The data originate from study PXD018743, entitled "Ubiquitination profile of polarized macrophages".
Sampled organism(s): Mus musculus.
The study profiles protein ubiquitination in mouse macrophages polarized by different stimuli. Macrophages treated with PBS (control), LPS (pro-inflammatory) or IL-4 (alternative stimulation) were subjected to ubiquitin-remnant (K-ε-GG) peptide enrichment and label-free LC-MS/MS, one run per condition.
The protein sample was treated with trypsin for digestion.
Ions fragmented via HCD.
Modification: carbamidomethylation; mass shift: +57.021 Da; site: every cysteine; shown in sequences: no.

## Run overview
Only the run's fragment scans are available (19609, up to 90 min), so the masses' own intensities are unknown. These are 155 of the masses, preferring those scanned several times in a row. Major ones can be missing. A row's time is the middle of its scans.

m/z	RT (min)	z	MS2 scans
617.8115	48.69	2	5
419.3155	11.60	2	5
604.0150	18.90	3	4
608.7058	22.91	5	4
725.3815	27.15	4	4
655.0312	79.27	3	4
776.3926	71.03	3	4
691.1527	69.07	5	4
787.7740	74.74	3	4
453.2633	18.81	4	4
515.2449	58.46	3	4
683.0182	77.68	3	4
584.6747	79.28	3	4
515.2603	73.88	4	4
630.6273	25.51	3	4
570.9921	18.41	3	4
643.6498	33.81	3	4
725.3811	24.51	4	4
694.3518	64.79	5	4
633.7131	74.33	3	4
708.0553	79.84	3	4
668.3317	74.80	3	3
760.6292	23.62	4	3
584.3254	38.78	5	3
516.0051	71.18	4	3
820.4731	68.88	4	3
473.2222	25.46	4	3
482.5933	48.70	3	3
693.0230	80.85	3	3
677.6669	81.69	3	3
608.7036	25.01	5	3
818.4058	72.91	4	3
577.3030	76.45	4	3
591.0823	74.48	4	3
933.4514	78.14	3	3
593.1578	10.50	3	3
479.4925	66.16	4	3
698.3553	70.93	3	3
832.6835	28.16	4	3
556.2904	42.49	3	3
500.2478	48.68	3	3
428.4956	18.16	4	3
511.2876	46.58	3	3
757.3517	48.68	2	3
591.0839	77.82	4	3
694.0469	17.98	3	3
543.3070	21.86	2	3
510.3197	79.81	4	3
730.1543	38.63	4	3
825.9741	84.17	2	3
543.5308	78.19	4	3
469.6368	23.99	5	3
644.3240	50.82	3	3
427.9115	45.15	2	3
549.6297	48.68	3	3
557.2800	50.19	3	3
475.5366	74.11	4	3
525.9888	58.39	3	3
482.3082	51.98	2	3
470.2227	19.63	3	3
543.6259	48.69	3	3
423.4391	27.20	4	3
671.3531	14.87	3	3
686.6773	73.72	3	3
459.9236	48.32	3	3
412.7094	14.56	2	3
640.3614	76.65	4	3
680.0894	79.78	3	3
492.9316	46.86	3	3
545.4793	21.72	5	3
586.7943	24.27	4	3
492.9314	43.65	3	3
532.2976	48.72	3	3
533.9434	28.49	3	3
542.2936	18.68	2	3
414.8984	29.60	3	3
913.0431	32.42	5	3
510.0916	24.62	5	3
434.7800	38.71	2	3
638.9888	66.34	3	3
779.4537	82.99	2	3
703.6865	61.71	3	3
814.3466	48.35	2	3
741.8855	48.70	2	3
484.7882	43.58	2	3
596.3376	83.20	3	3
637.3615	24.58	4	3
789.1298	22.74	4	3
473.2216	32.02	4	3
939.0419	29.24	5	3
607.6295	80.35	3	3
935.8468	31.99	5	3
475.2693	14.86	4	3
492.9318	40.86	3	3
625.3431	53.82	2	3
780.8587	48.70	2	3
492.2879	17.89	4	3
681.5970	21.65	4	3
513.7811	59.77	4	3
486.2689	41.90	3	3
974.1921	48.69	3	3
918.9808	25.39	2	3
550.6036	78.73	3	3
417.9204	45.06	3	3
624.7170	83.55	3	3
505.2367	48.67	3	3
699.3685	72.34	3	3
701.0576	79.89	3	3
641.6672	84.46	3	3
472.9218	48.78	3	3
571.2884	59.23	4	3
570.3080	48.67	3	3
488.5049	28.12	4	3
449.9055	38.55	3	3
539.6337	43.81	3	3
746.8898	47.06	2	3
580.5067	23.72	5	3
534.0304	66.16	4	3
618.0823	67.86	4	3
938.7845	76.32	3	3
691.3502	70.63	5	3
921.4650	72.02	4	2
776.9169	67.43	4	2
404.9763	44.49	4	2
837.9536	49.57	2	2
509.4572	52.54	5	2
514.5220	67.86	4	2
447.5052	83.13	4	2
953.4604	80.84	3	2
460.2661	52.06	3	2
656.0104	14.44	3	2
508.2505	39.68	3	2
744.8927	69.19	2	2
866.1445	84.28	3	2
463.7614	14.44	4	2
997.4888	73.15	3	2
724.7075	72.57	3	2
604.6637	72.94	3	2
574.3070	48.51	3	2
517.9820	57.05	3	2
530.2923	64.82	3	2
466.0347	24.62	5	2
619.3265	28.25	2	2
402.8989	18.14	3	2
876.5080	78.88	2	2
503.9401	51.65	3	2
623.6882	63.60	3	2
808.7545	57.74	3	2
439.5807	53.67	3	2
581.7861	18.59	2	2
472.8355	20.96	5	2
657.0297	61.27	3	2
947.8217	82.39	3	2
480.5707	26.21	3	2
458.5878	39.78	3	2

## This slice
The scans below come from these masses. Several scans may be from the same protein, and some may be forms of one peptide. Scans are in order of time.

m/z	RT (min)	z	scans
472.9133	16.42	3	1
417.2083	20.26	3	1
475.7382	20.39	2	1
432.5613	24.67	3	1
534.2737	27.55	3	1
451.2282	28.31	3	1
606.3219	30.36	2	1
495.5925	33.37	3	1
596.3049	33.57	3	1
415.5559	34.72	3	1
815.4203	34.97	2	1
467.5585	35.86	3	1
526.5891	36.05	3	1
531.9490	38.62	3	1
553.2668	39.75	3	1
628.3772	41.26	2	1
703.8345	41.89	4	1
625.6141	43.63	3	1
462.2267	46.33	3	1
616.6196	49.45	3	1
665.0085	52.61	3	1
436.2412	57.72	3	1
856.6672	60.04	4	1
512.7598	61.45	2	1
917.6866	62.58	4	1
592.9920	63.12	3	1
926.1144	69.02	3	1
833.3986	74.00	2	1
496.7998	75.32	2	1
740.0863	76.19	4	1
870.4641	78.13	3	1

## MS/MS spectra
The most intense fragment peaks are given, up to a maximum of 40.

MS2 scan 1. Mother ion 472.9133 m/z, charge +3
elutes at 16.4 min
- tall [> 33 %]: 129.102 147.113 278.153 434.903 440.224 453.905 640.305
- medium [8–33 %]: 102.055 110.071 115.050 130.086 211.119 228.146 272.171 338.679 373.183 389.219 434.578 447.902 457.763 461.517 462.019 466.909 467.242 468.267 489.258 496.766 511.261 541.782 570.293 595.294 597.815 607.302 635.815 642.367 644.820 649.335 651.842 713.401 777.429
Candidate: ARPDAEKK(+114.04)EMK (prob. 0.98)
Assignments: 147.113: y1 +K | 278.153: y2 +M | 649.335: y4 +K(+114.04)E | 777.429: y5 +K | 389.219: y5++ | 489.258: y7++ +AE | 595.294: y9++ +PD | 228.146: b2 +AR | 440.224: b4 +PD | 511.261: b5 +A | 640.305: b6 +E | 570.293: b9++ +KK(+114.04)E | 635.815: b10++ +M | 129.102: y1-H2O | 130.086: y1-NH3 | 211.119: b2-NH3 | 496.766: b8-H2O++ | 466.909: p-H2O+++ | 467.242: p-NH3+++ | 102.055: immonium E

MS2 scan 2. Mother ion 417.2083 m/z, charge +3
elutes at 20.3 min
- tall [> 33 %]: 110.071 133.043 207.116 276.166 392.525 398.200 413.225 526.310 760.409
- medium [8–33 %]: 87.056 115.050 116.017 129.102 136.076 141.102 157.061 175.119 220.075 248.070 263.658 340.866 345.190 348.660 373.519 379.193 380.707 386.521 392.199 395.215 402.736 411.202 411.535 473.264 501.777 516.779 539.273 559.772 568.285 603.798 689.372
Candidate: CSK(+114.04)AYIHTR (prob. 0.99)
Assignments: 175.119: y1 +R | 276.166: y2 +T | 413.225: y3 +H | 207.116: y3++ | 526.310: y4 +I | 263.658: y4++ | 689.372: y5 +Y | 345.190: y5++ | 760.409: y6 +A | 380.707: y6++ | 501.777: y7++ +K(+114.04) | 248.070: b2 +CS | 395.215: y3-H2O | 133.043: a1 | 220.075: a2 | 411.202: p-H2O+++ | 411.535: p-NH3+++ | 110.071: immonium H | 136.076: immonium Y

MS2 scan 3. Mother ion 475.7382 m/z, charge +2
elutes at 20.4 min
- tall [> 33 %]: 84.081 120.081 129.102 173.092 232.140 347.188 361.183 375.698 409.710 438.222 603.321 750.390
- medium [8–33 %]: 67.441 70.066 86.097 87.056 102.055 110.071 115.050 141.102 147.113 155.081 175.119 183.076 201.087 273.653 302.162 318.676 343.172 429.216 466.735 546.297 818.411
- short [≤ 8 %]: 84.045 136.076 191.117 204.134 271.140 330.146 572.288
Candidate: EAFK(+114.04)EGR (prob. 0.99)
Assignments: 175.119: y1 +R | 232.140: y2 +G | 361.183: y3 +E | 603.321: y4 +K(+114.04) | 302.162: y4++ | 750.390: y5 +F | 375.698: y5++ | 201.087: b2 +EA | 343.172: y3-H2O | 183.076: b2-H2O | 330.146: b3-H2O | 572.288: b4-H2O | 102.055: a1 | 173.092: a2 | 466.735: p-H2O++ | 84.045: immonium E-H2O | 120.081: immonium F

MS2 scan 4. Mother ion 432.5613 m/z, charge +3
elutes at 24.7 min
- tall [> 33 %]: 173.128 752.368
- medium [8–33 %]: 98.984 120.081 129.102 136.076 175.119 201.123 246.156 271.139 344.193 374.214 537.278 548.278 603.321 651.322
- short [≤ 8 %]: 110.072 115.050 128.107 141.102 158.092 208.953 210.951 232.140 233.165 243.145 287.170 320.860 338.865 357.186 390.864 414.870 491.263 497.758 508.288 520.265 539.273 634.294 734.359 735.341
Candidate: SLTK(+114.04)TNYQAR (prob. 0.99)
Assignments: 175.119: y1 +R | 246.156: y2 +A | 374.214: y3 +Q | 537.278: y4 +Y | 651.322: y5 +N | 752.368: y6 +T | 497.758: y7++ +K(+114.04) | 548.278: y8++ +T | 201.123: b2 +SL | 158.092: y1-NH3 | 357.186: y3-NH3 | 634.294: y5-NH3 | 734.359: y6-H2O | 735.341: y6-NH3 | 539.273: y8-H2O++ | 173.128: a2 | 344.193: int TK(+114.04) | 136.076: immonium Y

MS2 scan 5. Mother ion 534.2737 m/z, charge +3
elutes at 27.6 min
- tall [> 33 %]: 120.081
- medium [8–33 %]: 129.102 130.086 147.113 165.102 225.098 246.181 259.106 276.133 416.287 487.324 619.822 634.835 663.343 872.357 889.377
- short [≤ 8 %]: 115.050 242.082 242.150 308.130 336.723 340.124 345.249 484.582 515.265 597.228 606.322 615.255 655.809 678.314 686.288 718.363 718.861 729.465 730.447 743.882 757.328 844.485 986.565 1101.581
Candidate: FQSHDAADK(+114.04)AAVVK (prob. 0.99)
Assignments: 147.113: y1 +K | 246.181: y2 +V | 345.249: y3 +V | 416.287: y4 +A | 487.324: y5 +A | 729.465: y6 +K(+114.04) | 844.485: y7 +D | 986.565: y9 +AA | 1101.581: y10 +D | 619.822: y11++ +H | 663.343: y12++ +S | 276.133: b2 +FQ | 615.255: b5 +SHD | 308.130: b5++ | 686.288: b6 +A | 757.328: b7 +A | 872.357: b8 +D | 678.314: b12++ | 129.102: y1-H2O | 130.086: y1-NH3 | 718.363: y13-H2O++ | 259.106: b2-NH3 | 718.861: b13-H2O++ | 225.098: int SH | 242.150: int AAV | 340.124: int SHD | 120.081: immonium F

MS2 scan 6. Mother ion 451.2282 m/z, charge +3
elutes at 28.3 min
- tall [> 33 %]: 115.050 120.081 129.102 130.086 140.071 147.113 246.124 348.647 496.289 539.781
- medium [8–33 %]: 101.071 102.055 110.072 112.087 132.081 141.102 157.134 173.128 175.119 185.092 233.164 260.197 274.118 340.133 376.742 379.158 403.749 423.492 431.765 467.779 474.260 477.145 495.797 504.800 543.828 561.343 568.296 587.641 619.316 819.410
Candidate: SWMKDEK(+114.04)VSK (prob. 0.85); else SWMK(+114.04)DEKVSK (prob. 0.05)
The site of the modification is ambiguous.
Assignments (top candidate): 147.113: y1 +K | 474.260: y7++ | 539.781: y8++ +M | 274.118: b2 +SW | 129.102: y1-H2O | 130.086: y1-NH3 | 246.124: a2 | 102.055: immonium E

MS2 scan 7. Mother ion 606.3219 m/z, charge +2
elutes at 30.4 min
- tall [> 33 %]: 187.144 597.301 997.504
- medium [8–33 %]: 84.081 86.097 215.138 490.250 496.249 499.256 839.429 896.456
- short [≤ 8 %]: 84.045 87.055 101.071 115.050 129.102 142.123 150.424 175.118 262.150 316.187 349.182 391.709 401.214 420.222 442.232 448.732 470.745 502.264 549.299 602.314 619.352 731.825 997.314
Candidate: TITGK(+114.04)TFSSR (prob. 0.99)
Assignments: 175.118: y1 +R | 262.150: y2 +S | 349.182: y3 +S | 496.249: y4 +F | 597.301: y5 +T | 839.429: y6 +K(+114.04) | 420.222: y6++ | 896.456: y7 +G | 448.732: y7++ | 997.504: y8 +T | 499.256: y8++ | 215.138: b2 +TI | 316.187: b3 +T | 490.250: y8-H2O++ | 187.144: a2 | 401.214: int TGK(+114.04) | 502.264: int TGK(+114.04)T | 86.097: immonium L/I

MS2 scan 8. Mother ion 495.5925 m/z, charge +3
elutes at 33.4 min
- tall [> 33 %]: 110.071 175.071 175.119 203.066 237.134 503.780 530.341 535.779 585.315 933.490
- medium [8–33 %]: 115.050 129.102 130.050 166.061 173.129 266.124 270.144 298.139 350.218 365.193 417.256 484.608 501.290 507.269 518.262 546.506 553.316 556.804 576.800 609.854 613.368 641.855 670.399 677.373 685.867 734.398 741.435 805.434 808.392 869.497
Candidate: DSIVHQAGM(+15.99)LK(+114.04)R (prob. 0.99)
Assignments: 175.119: y1 +R | 417.256: y2 +K(+114.04) | 530.341: y3 +L | 677.373: y4 +M(+15.99) | 734.398: y5 +G | 805.434: y6 +A | 933.490: y7 +Q | 535.779: y8++ +H | 585.315: y9++ +V | 641.855: y10++ +I | 203.066: b2 +DS | 808.392: b8 | 670.399: y5-CH4SO | 741.435: y6-CH4SO | 869.497: y7-CH4SO | 503.780: y8-CH4SO++ | 553.316: y9-CH4SO++ | 576.800: y9-NH3++ | 609.854: y10-CH4SO++ | 298.139: b3-H2O | 175.071: a2 | 237.134: int VH | 266.124: int HQ | 350.218: int IVH | 365.193: int VHQ | 110.071: immonium H

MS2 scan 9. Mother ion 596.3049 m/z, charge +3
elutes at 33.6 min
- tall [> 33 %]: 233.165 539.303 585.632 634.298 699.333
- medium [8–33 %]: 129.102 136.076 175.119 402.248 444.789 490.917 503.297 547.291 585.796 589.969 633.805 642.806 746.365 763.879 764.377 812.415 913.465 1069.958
Candidate: FLK(+114.04)QQDTLCHQVR (prob. 0.99)
Assignments: 175.119: y1 +R | 402.248: y3 +QV | 539.303: y4 +H | 699.333: y5 +C | 812.415: y6 +L | 913.465: y7 +T | 642.806: y10++ +QQD | 763.879: y11++ +K(+114.04) | 503.297: b3 +FLK(+114.04) | 633.805: y10-H2O++ | 634.298: y10-NH3++ | 233.165: a2 | 764.377: y11++ iso1

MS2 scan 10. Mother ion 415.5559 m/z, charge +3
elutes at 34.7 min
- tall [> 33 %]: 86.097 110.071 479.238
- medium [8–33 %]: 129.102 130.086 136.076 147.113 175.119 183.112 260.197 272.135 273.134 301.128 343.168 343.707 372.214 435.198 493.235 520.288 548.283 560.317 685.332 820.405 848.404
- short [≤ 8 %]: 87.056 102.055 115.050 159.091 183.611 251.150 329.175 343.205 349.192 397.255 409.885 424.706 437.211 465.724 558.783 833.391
Candidate: RDYLHYHIK (prob. 0.99)
Assignments: 147.113: y1 +K | 260.197: y2 +I | 397.255: y3 +H | 560.317: y4 +Y | 349.192: y5++ +H | 272.135: b2 +RD | 435.198: b3 +Y | 548.283: b4 +L | 848.404: b6 +HY | 424.706: b6++ | 493.235: b7++ +H | 129.102: y1-H2O | 130.086: y1-NH3 | 520.288: a4 | 820.405: a6 | 251.150: int LH | 273.134: int HY-CO | 301.128: int HY | 86.097: immonium L/I | 110.071: immonium H | 136.076: immonium Y

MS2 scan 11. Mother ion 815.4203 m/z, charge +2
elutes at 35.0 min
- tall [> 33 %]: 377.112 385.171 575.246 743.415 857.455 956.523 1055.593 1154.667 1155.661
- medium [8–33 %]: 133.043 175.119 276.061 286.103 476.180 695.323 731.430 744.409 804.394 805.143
Candidate: TDCVVVVNPQTK(+114.04)R (prob. 0.99)
Assignments: 175.119: y1 +R | 743.415: y5 | 857.455: y6 +N | 956.523: y7 +V | 1055.593: y8 +V | 1154.667: y9 +V | 377.112: b3 +TDC | 476.180: b4 +V | 575.246: b5 +V | 133.043: immonium C(cam) | 1155.661: y9 iso1

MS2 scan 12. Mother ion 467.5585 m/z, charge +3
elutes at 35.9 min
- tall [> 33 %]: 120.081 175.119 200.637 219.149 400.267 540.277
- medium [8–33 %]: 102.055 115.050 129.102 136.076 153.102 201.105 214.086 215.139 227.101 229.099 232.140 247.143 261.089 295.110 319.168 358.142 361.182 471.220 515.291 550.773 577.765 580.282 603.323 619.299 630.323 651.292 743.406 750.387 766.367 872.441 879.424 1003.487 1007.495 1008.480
Candidate: VFM(+15.99)QEFK(+114.04)EGR (prob. 0.99)
Assignments: 175.119: y1 +R | 232.140: y2 +G | 361.182: y3 +E | 603.323: y4 +K(+114.04) | 750.387: y5 +F | 879.424: y6 +E | 1007.495: y7 +Q | 577.765: y8++ +M(+15.99) | 247.143: b2 +VF | 219.149: a2 | 102.055: immonium E | 120.081: immonium F

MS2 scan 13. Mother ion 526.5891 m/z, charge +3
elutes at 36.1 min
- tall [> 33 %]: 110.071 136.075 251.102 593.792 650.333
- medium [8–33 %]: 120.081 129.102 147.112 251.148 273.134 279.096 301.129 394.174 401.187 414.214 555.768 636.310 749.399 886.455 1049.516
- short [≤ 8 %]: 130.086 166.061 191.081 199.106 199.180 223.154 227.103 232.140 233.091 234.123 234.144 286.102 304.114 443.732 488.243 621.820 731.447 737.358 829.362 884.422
Candidate: DYLHYHIK(+114.04)CSK (prob. 0.99)
Assignments: 147.112: y1 +K | 234.144: y2 +S | 394.174: y3 +C | 636.310: y4 +K(+114.04) | 749.399: y5 +I | 886.455: y6 +H | 443.732: y6++ | 1049.516: y7 +Y | 593.792: y8++ +H | 650.333: y9++ +L | 488.243: y10+++ +Y | 279.096: b2 +DY | 829.362: b6 | 129.102: y1-H2O | 130.086: y1-NH3 | 251.102: a2 | 223.154: int LH-CO | 251.148: int LH | 273.134: int HY-CO | 301.129: int HY | 414.214: int YLH | 110.071: immonium H | 136.075: immonium Y

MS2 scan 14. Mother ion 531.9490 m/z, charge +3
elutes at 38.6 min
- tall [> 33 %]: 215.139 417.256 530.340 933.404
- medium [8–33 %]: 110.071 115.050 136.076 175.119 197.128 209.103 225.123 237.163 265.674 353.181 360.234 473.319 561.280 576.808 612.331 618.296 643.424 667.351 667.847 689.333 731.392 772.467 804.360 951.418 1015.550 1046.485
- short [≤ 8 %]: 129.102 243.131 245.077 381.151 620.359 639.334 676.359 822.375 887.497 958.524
Candidate: ELQAHGADELLK(+114.04)R (prob. 0.99)
Assignments: 175.119: y1 +R | 417.256: y2 +K(+114.04) | 530.340: y3 +L | 265.674: y3++ | 643.424: y4 +L | 772.467: y5 +E | 887.497: y6 +D | 958.524: y7 +A | 1015.550: y8 +G | 576.808: y9++ +H | 612.331: y10++ +A | 676.359: y11++ +Q | 243.131: b2 +EL | 822.375: b8 | 951.418: b9 +E | 667.351: y11-H2O++ | 667.847: y11-NH3++ | 225.123: b2-H2O | 353.181: b3-H2O | 561.280: b5-H2O | 618.296: b6-H2O | 689.333: b7-H2O | 804.360: b8-H2O | 933.404: b9-H2O | 1046.485: b10-H2O | 215.139: a2 | 209.103: int AH | 245.077: int DE | 381.151: int HGAD | 110.071: immonium H

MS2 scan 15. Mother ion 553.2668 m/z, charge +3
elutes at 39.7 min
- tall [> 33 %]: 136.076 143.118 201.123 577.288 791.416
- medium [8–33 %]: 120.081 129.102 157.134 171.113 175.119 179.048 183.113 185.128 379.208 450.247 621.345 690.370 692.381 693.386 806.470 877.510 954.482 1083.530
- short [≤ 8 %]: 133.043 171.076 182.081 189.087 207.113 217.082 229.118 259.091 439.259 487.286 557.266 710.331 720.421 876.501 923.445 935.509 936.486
Candidate: GITSSEEYTLCK(+114.04)R (prob. 0.99)
Assignments: 175.119: y1 +R | 577.288: y3 +CK(+114.04) | 690.370: y4 +L | 791.416: y5 +T | 954.482: y6 +Y | 1083.530: y7 +E | 171.113: b2 +GI | 143.118: a2 | 171.076: int TS-H2O | 189.087: int TS | 217.082: int SE | 259.091: int EE | 133.043: immonium C(cam) | 136.076: immonium Y

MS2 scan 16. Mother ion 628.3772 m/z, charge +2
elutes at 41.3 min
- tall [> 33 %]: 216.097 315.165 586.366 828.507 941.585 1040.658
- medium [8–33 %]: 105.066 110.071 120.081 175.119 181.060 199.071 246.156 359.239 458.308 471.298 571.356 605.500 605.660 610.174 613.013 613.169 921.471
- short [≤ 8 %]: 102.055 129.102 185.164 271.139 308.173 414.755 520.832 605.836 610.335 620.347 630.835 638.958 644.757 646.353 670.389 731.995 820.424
Candidate: SQVIK(+114.04)QVLAR (prob. 0.99)
Assignments: 175.119: y1 +R | 246.156: y2 +A | 359.239: y3 +L | 458.308: y4 +V | 586.366: y5 +Q | 828.507: y6 +K(+114.04) | 414.755: y6++ | 941.585: y7 +I | 471.298: y7++ | 1040.658: y8 +V | 520.832: y8++ | 216.097: b2 +SQ | 315.165: b3 +V | 670.389: b5 +IK(+114.04) | 199.071: b2-NH3

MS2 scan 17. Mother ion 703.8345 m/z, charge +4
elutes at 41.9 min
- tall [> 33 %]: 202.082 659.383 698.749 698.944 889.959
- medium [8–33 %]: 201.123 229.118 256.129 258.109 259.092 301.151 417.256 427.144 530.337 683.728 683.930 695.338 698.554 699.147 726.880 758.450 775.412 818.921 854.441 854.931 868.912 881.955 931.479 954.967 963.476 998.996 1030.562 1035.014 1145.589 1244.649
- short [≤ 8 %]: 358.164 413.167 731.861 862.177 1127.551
Candidate: SNVEEADAAM(+15.99)AASPHAVDGNTVELK(+114.04)R (prob. 0.99)
Assignments: 417.256: y2 +K(+114.04)R | 530.337: y3 +L | 659.383: y4 +E | 758.450: y5 +V | 1030.562: y8 +GNT | 1145.589: y9 +D | 1244.649: y10 +V | 726.880: y12++ +HA | 775.412: y13++ +P | 818.921: y14++ +S | 854.441: y15++ +A | 889.959: y16++ +A | 963.476: y17++ +M(+15.99) | 998.996: y18++ +A | 1127.551: y21++ +ADA | 202.082: b2 +SN | 301.151: b3 +V | 931.479: y17-CH4SO++ | 954.967: y17-NH3++ | 413.167: b4-NH3 | 201.123: int TV | 229.118: int VE | 256.129: int ASP | 258.109: int ADA | 259.092: int EE

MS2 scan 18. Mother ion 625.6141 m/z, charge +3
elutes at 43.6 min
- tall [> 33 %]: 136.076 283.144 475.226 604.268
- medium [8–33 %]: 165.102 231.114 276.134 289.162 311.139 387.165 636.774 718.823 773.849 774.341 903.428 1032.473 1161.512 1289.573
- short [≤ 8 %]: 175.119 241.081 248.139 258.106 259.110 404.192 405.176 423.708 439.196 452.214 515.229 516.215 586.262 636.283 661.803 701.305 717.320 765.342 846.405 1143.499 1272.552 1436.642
Candidate: YFQFQEEGK(+114.04)EGENR (prob. 0.99)
Assignments: 175.119: y1 +R | 289.162: y2 +N | 475.226: y4 +GE | 604.268: y5 +E | 846.405: y6 +K(+114.04) | 423.708: y6++ | 903.428: y7 +G | 452.214: y7++ | 1032.473: y8 +E | 1161.512: y9 +E | 1289.573: y10 +Q | 1436.642: y11 +F | 718.823: y11++ | 311.139: b2 +YF | 439.196: b3 +Q | 586.262: b4 +F | 636.283: b9++ | 1143.499: y9-H2O | 1272.552: y10-NH3 | 636.774: y10-NH3++ | 773.849: y12-H2O++ | 774.341: y12-NH3++ | 283.144: a2 | 248.139: int FQ-CO | 258.106: int QE | 276.134: int FQ | 387.165: int FQE-H2O | 404.192: int QFQ | 405.176: int FQE | 136.076: immonium Y

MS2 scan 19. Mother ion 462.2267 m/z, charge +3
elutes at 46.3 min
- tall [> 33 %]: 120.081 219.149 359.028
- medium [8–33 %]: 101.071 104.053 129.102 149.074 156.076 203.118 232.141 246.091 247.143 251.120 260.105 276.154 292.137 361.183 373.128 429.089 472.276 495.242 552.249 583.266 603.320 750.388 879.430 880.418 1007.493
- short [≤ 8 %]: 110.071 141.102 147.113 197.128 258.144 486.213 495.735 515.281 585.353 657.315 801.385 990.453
Relative to scan 12, this peptide measures about 16.00 Da lighter. Recurring here: scan 12's b2, y2, y3, y4, y5, y6 and y7.
Candidate: VFMQEFK(+114.04)EGR (prob. 0.99)
Assignments: 232.141: y2 +GR | 361.183: y3 +E | 603.320: y4 +K(+114.04) | 750.388: y5 +F | 879.430: y6 +E | 1007.493: y7 +Q | 247.143: b2 +VF | 495.242: y7-H2O++ | 495.735: y7-NH3++ | 219.149: a2 | 260.105: int MQ | 101.071: immonium Q | 104.053: immonium M | 120.081: immonium F

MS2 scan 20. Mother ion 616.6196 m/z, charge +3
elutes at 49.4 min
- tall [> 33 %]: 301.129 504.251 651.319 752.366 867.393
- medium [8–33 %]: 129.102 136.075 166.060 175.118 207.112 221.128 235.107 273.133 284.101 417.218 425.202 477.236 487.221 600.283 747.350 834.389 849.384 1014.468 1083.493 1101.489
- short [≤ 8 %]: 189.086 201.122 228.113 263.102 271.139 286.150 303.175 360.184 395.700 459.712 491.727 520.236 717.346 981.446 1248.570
Candidate: YHGK(+114.04)FSFDTFSNQR (prob. 0.99)
Assignments: 175.118: y1 +R | 303.175: y2 +Q | 417.218: y3 +N | 504.251: y4 +S | 651.319: y5 +F | 752.366: y6 +T | 867.393: y7 +D | 1014.468: y8 +F | 1101.489: y9 +S | 1248.570: y10 +F | 301.129: b2 +YH | 600.283: b4 +GK(+114.04) | 747.350: b5 +F | 834.389: b6 +S | 981.446: b7 +F | 286.150: y2-NH3 | 487.221: y4-NH3 | 849.384: y7-H2O | 425.202: y7-H2O++ | 1083.493: y9-H2O | 273.133: a2 | 207.112: int FS-CO | 235.107: int FS | 263.102: int FD | 136.075: immonium Y

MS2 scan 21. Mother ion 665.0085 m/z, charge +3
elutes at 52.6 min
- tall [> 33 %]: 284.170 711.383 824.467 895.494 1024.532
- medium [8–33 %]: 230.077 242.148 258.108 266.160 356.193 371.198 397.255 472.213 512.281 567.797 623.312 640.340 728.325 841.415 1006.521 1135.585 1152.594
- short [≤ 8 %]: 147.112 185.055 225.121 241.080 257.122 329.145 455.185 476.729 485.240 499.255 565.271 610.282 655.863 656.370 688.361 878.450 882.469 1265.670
Candidate: DNK(+114.04)QQLQEALAQDLHK (prob. 0.99)
Assignments: 147.112: y1 +K | 284.170: y2 +H | 397.255: y3 +L | 512.281: y4 +D | 640.340: y5 +Q | 711.383: y6 +A | 356.193: y6++ | 824.467: y7 +L | 895.494: y8 +A | 1024.532: y9 +E | 1152.594: y10 +Q | 1265.670: y11 +L | 882.469: y14++ +K(+114.04)QQ | 230.077: b2 +DN | 472.213: b3 +K(+114.04) | 728.325: b5 +QQ | 841.415: b6 +L | 485.240: b7++ +Q | 266.160: y2-H2O | 623.312: y5-NH3 | 1006.521: y9-H2O | 1135.585: y10-NH3 | 567.797: y10-H2O++ | 688.361: y12-H2O++ | 455.185: b3-NH3 | 476.729: b7-NH3++ | 242.148: int QL | 257.122: int QQ | 258.108: int QE | 329.145: int QEA

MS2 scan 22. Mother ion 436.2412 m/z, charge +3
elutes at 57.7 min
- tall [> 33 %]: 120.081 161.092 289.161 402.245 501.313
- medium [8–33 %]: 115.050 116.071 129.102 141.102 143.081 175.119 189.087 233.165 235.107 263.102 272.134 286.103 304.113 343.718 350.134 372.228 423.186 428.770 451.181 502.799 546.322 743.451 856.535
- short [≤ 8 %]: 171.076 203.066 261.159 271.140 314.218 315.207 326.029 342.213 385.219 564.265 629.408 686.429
Candidate: TSDFLK(+114.04)VLNR (prob. 0.99)
Assignments: 175.119: y1 +R | 289.161: y2 +N | 402.245: y3 +L | 501.313: y4 +V | 743.451: y5 +K(+114.04) | 372.228: y5++ | 856.535: y6 +L | 428.770: y6++ | 189.087: b2 +TS | 304.113: b3 +D | 451.181: b4 +F | 564.265: b5 +L | 272.134: y2-NH3 | 385.219: y3-NH3 | 171.076: b2-H2O | 286.103: b3-H2O | 161.092: a2 | 423.186: a4 | 203.066: int SD | 233.165: int FL-CO | 235.107: int DF-CO | 261.159: int FL | 263.102: int DF | 314.218: int K(+114.04)V-CO | 342.213: int K(+114.04)V | 350.134: int SDF | 120.081: immonium F

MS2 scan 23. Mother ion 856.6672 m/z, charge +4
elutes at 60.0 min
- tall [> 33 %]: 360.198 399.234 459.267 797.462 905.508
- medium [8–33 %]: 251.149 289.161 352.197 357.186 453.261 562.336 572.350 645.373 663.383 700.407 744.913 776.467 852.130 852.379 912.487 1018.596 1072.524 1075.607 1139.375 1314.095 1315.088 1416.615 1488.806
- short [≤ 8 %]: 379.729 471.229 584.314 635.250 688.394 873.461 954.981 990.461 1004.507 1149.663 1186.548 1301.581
Candidate: HLTPITLELGGK(+114.04)NPCYVDDNCDPQIVANR (prob. 0.99)
Assignments: 289.161: y2 +NR | 360.198: y3 +A | 459.267: y4 +V | 572.350: y5 +I | 700.407: y6 +Q | 797.462: y7 +P | 399.234: y7++ | 912.487: y8 +D | 1072.524: y9 +C | 1186.548: y10 +N | 1301.581: y11 +D | 1416.615: y12 +D | 251.149: b2 +HL | 352.197: b3 +T | 562.336: b5 +PI | 663.383: b6 +T | 776.467: b7 +L | 905.508: b8 +E | 453.261: b8++ | 1018.596: b9 +L | 1075.607: b10 +G | 1488.806: b13 +GK(+114.04)N | 744.913: b13++ | 873.461: b15++ +PC | 954.981: b16++ +Y | 1004.507: b17++ +V | 1314.095: b22++ | 645.373: b6-H2O | 379.729: b7-H2O++ | 357.186: int K(+114.04)N | 471.229: int GGK(+114.04)N | 635.250: int PCYVD

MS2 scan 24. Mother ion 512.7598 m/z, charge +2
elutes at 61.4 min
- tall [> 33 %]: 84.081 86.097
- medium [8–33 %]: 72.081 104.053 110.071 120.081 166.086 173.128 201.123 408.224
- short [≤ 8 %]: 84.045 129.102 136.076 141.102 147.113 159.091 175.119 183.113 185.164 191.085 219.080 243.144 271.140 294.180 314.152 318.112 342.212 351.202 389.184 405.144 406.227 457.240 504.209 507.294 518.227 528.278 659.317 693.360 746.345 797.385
Candidate: (+42.01)-M(+15.99)NTIVFNK (prob. 0.45)
Assignments: 147.113: y1 +K | 408.224: y3 +FN | 507.294: y4 +V | 405.144: b3 +(+42.01)-M(+15.99)NT | 518.227: b4 +I | 129.102: y1-H2O | 243.144: y2-H2O | 72.081: immonium V | 84.081: immonium K-NH3 | 86.097: immonium L/I | 104.053: immonium M | 120.081: immonium F

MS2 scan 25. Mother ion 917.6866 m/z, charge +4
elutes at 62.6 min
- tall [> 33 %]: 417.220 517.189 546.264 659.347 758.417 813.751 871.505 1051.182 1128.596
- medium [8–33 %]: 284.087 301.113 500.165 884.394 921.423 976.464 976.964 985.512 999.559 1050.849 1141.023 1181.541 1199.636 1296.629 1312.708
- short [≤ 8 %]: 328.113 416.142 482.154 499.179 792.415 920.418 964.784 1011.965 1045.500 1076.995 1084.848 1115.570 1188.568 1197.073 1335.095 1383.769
Candidate: GNEDTPYEAVHSHPYPCSK(+114.04)ALAEQLVLEANGR selected as M+1 (prob. 0.90)
Assignments: 417.220: y4 | 546.264: y5 +E | 659.347: y6 +L | 758.417: y7 +V | 871.505: y8 +L | 999.559: y9 +Q | 1128.596: y10 +E | 1199.636: y11 +A | 1312.708: y12 +L | 1383.769: y13 +A | 985.512: y17++ | 1115.570: y19++ +PY | 1050.849: y27+++ | 301.113: b3 +GNE | 416.142: b4 +D | 517.189: b5 +T | 284.087: b3-NH3 | 499.179: b5-H2O | 500.165: b5-NH3 | 1051.182: y27+++ iso1

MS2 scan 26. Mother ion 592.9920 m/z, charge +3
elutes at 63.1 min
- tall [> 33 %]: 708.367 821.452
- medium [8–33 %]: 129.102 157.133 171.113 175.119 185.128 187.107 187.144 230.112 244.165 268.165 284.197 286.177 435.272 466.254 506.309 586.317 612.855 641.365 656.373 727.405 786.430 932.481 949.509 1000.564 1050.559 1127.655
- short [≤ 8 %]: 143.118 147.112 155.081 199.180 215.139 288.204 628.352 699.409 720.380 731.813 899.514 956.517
Candidate: VSK(+114.04)NLATQLDSAFIR (prob. 0.99)
Assignments: 175.119: y1 +R | 288.204: y2 +I | 435.272: y3 +F | 506.309: y4 +A | 708.367: y6 +DS | 821.452: y7 +L | 949.509: y8 +Q | 1050.559: y9 +T | 187.107: b2 +VS | 656.373: b5 +K(+114.04)NL | 727.405: b6 +A | 956.517: b8 +TQ | 932.481: y8-NH3 | 466.254: y8-H2O++ | 157.133: int LA-CO | 185.128: int LA | 230.112: int TQ | 268.165: int LAT-H2O | 286.177: int LAT

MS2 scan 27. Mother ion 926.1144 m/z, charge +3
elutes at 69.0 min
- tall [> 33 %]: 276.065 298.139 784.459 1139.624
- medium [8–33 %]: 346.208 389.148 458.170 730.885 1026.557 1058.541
Candidate: DCISWVGDEGEFK(+114.04)LNQPELVAQK (prob. 0.90)
Assignments: 346.208: y3 +AQK | 784.459: y7 | 1026.557: y9 +NQ | 1139.624: y10 +L | 276.065: b2 +DC | 389.148: b3 +I | 458.170: b4-H2O

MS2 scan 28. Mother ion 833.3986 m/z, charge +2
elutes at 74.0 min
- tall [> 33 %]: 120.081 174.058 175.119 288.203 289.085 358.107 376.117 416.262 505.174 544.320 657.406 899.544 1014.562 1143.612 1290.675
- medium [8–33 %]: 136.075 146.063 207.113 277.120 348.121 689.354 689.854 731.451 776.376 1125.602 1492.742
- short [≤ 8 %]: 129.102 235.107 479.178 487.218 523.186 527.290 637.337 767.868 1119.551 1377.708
Candidate: (+42.01)-MDSFEDK(+114.04)LQQLR (prob. 0.99)
Assignments: 175.119: y1 +R | 288.203: y2 +L | 416.262: y3 +Q | 544.320: y4 +Q | 657.406: y5 +L | 899.544: y6 +K(+114.04) | 1014.562: y7 +D | 1143.612: y8 +E | 1290.675: y9 +F | 1377.708: y10 +S | 689.354: y10++ | 1492.742: y11 +D | 174.058: b1 +(+42.01)-M | 289.085: b2 +D | 376.117: b3 +S | 523.186: b4 +F | 527.290: y4-NH3 | 1125.602: y8-H2O | 637.337: y9-NH3++ | 358.107: b3-H2O | 505.174: b4-H2O | 146.063: a1 | 348.121: a3 | 207.113: int SF-CO | 235.107: int SF | 277.120: int FE | 479.178: int DSFE | 487.218: int EDK(+114.04) | 120.081: immonium F | 689.854: y10++ iso1

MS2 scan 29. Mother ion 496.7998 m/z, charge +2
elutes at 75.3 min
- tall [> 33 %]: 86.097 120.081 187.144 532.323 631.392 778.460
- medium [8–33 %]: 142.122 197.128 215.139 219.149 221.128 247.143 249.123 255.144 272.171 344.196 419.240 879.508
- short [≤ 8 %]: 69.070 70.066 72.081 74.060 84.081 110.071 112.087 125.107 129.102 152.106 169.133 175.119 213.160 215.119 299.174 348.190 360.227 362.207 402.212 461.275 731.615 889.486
Candidate: ITFVLFPR (prob. 0.99)
Assignments: 175.119: y1 +R | 272.171: y2 +P | 419.240: y3 +F | 532.323: y4 +L | 631.392: y5 +V | 778.460: y6 +F | 879.508: y7 +T | 215.139: b2 +IT | 362.207: b3 +F | 461.275: b4 +V | 255.144: y2-NH3 | 402.212: y3-NH3 | 197.128: b2-H2O | 344.196: b3-H2O | 187.144: a2 | 213.160: int VL | 219.149: int FV-CO | 221.128: int TF-CO | 247.143: int FV | 249.123: int TF | 348.190: int TFV | 360.227: int FVL | 70.066: immonium P | 72.081: immonium V | 74.060: immonium T | 86.097: immonium L/I | 112.087: immonium R-NH3 | 120.081: immonium F

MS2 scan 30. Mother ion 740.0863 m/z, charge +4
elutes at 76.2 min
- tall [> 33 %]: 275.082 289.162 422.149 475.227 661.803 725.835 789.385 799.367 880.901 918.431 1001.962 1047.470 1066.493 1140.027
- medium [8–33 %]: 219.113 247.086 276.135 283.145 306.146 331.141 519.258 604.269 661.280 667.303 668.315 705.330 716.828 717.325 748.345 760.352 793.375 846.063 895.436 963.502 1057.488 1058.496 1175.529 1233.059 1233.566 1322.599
Relative to scan 18, the neutral mass is about 1082.50 Da heavier. Recurring here: scan 18's y2, y4 and y5.
Candidate: NCFASVFEK(+114.04)YFQFQEEGKEGENR (prob. 0.99)
Assignments: 289.162: y2 +NR | 475.227: y4 +GE | 604.269: y5 +E | 789.385: y7 +GK | 918.431: y8 +E | 1047.470: y9 +E | 1175.529: y10 +Q | 1322.599: y11 +F | 661.803: y11++ | 725.835: y12++ +Q | 799.367: y13++ +F | 880.901: y14++ +Y | 1001.962: y15++ +K(+114.04) | 668.315: y15+++ | 1066.493: y16++ +E | 1140.027: y17++ +F | 760.352: y17+++ | 793.375: y18+++ +V | 846.063: y20+++ +AS | 275.082: b2 +NC | 422.149: b3 +F | 716.828: y12-H2O++ | 717.325: y12-NH3++ | 1057.488: y16-H2O++ | 661.280: b6-H2O | 247.086: a2 | 219.113: int FA | 276.135: int FQ | 306.146: int FAS | 519.258: int FEK(+114.04)

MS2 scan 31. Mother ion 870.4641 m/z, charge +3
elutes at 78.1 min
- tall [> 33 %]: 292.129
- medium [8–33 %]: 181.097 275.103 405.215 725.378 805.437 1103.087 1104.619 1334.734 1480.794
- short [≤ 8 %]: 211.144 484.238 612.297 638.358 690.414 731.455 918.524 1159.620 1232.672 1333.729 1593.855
Candidate: YQIPLSADQLFTQSVLDK(+114.04)SLTK (prob. 0.90)
Assignments: 690.414: y5 | 805.437: y6 +D | 918.524: y7 +L | 1104.619: y9 +SV | 1232.672: y10 +Q | 1333.729: y11 +T | 1480.794: y12 +F | 1593.855: y13 +L | 1103.087: y19++ | 1159.620: y20++ +I | 292.129: b2 +YQ | 405.215: b3 +I | 275.103: b2-NH3 | 211.144: int IP | 484.238: int PLSAD | 612.297: int PLSADQ

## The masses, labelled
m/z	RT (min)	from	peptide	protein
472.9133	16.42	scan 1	ARPDAEKK(+114.04)EMK	Arpc2
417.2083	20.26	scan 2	CSK(+114.04)AYIHTR	Arpc2
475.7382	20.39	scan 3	EAFK(+114.04)EGR	Aldh3b1
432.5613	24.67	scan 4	SLTK(+114.04)TNYQAR	Helz
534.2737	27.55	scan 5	FQSHDAADK(+114.04)AAVVK	Hnrnpa0
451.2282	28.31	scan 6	SWMKDEK(+114.04)VSK (site uncertain)	Aldh3b1
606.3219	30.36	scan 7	TITGK(+114.04)TFSSR	Arpc2
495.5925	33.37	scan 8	DSIVHQAGM(+15.99)LK(+114.04)R	Arpc2
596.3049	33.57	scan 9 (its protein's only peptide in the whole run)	FLK(+114.04)QQDTLCHQVR	Pmf1 (rests on one peptide)
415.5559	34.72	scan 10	RDYLHYHIK	Arpc2
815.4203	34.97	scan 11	TDCVVVVNPQTK(+114.04)R	Hnrnpa0
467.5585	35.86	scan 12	VFM(+15.99)QEFK(+114.04)EGR	Arpc2
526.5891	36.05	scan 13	DYLHYHIK(+114.04)CSK	Arpc2
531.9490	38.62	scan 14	ELQAHGADELLK(+114.04)R	Arpc2
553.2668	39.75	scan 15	GITSSEEYTLCK(+114.04)R	Helz
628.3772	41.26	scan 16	SQVIK(+114.04)QVLAR	Aldh3b1
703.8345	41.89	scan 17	SNVEEADAAM(+15.99)AASPHAVDGNTVELK(+114.04)R	Hnrnpa0
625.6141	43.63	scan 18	YFQFQEEGK(+114.04)EGENR	Arpc2
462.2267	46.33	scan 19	VFMQEFK(+114.04)EGR	Arpc2
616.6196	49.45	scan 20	YHGK(+114.04)FSFDTFSNQR	Aldh3b1 (or a close relative)
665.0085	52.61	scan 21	DNK(+114.04)QQLQEALAQDLHK	Aldh3b1
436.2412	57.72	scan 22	TSDFLK(+114.04)VLNR	Arpc2
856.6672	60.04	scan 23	HLTPITLELGGK(+114.04)NPCYVDDNCDPQIVANR	Aldh3b1
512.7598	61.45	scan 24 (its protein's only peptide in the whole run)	(+42.01)-M(+15.99)NTIVFNK (only a guess)	Mkx, if the peptide is right (rests on one peptide)
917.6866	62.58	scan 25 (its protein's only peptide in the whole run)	GNEDTPYEAVHSHPYPCSK(+114.04)ALAEQLVLEANGR selected as M+1	Hsd3b7 (rests on one peptide)
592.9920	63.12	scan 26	VSK(+114.04)NLATQLDSAFIR	Aldh3b1
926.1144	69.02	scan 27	DCISWVGDEGEFK(+114.04)LNQPELVAQK	Gabpa
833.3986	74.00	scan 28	(+42.01)-MDSFEDK(+114.04)LQQLR	Aldh3b1
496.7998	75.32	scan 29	ITFVLFPR	Arpc2
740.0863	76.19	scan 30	NCFASVFEK(+114.04)YFQFQEEGKEGENR	Arpc2
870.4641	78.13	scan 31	YQIPLSADQLFTQSVLDK(+114.04)SLTK	Helz

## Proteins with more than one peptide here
- Scans 1, 2, 7, 8, 10, 12, 13, 14, 18, 19, 22, 29 and 30: 12 peptides of Actin-related protein 2/3 complex subunit 2 (Arpc2, Q9CVB6). These scans cover residues 66-78, 107-141, 180-189, 223-230, 248-265 and 270-300 of its 300 residues.
- Scans 3, 6, 16, 20, 21, 23, 26 and 28: 8 peptides of Aldehyde dehydrogenase family 3 member B1 (Aldh3b1, Q80VQ0). These scans cover residues 1-19, 39-54, 80-101, 203-231, 371-380 and 413-426 of its 468 residues. 1 of the peptides could also come from a close relative.
- Scans 4, 15 and 31: 3 peptides of Probable helicase with zinc finger domain (Helz, Q6DFV5). These scans cover residues 174-186 and 432-459 of its 1964 residues.
- Scans 5, 11 and 17: 3 peptides of Heterogeneous nuclear ribonucleoprotein A0 (Hnrnpa0, Q9CX86). These scans cover residues 34-46, 56-81 and 146-159 of its 305 residues.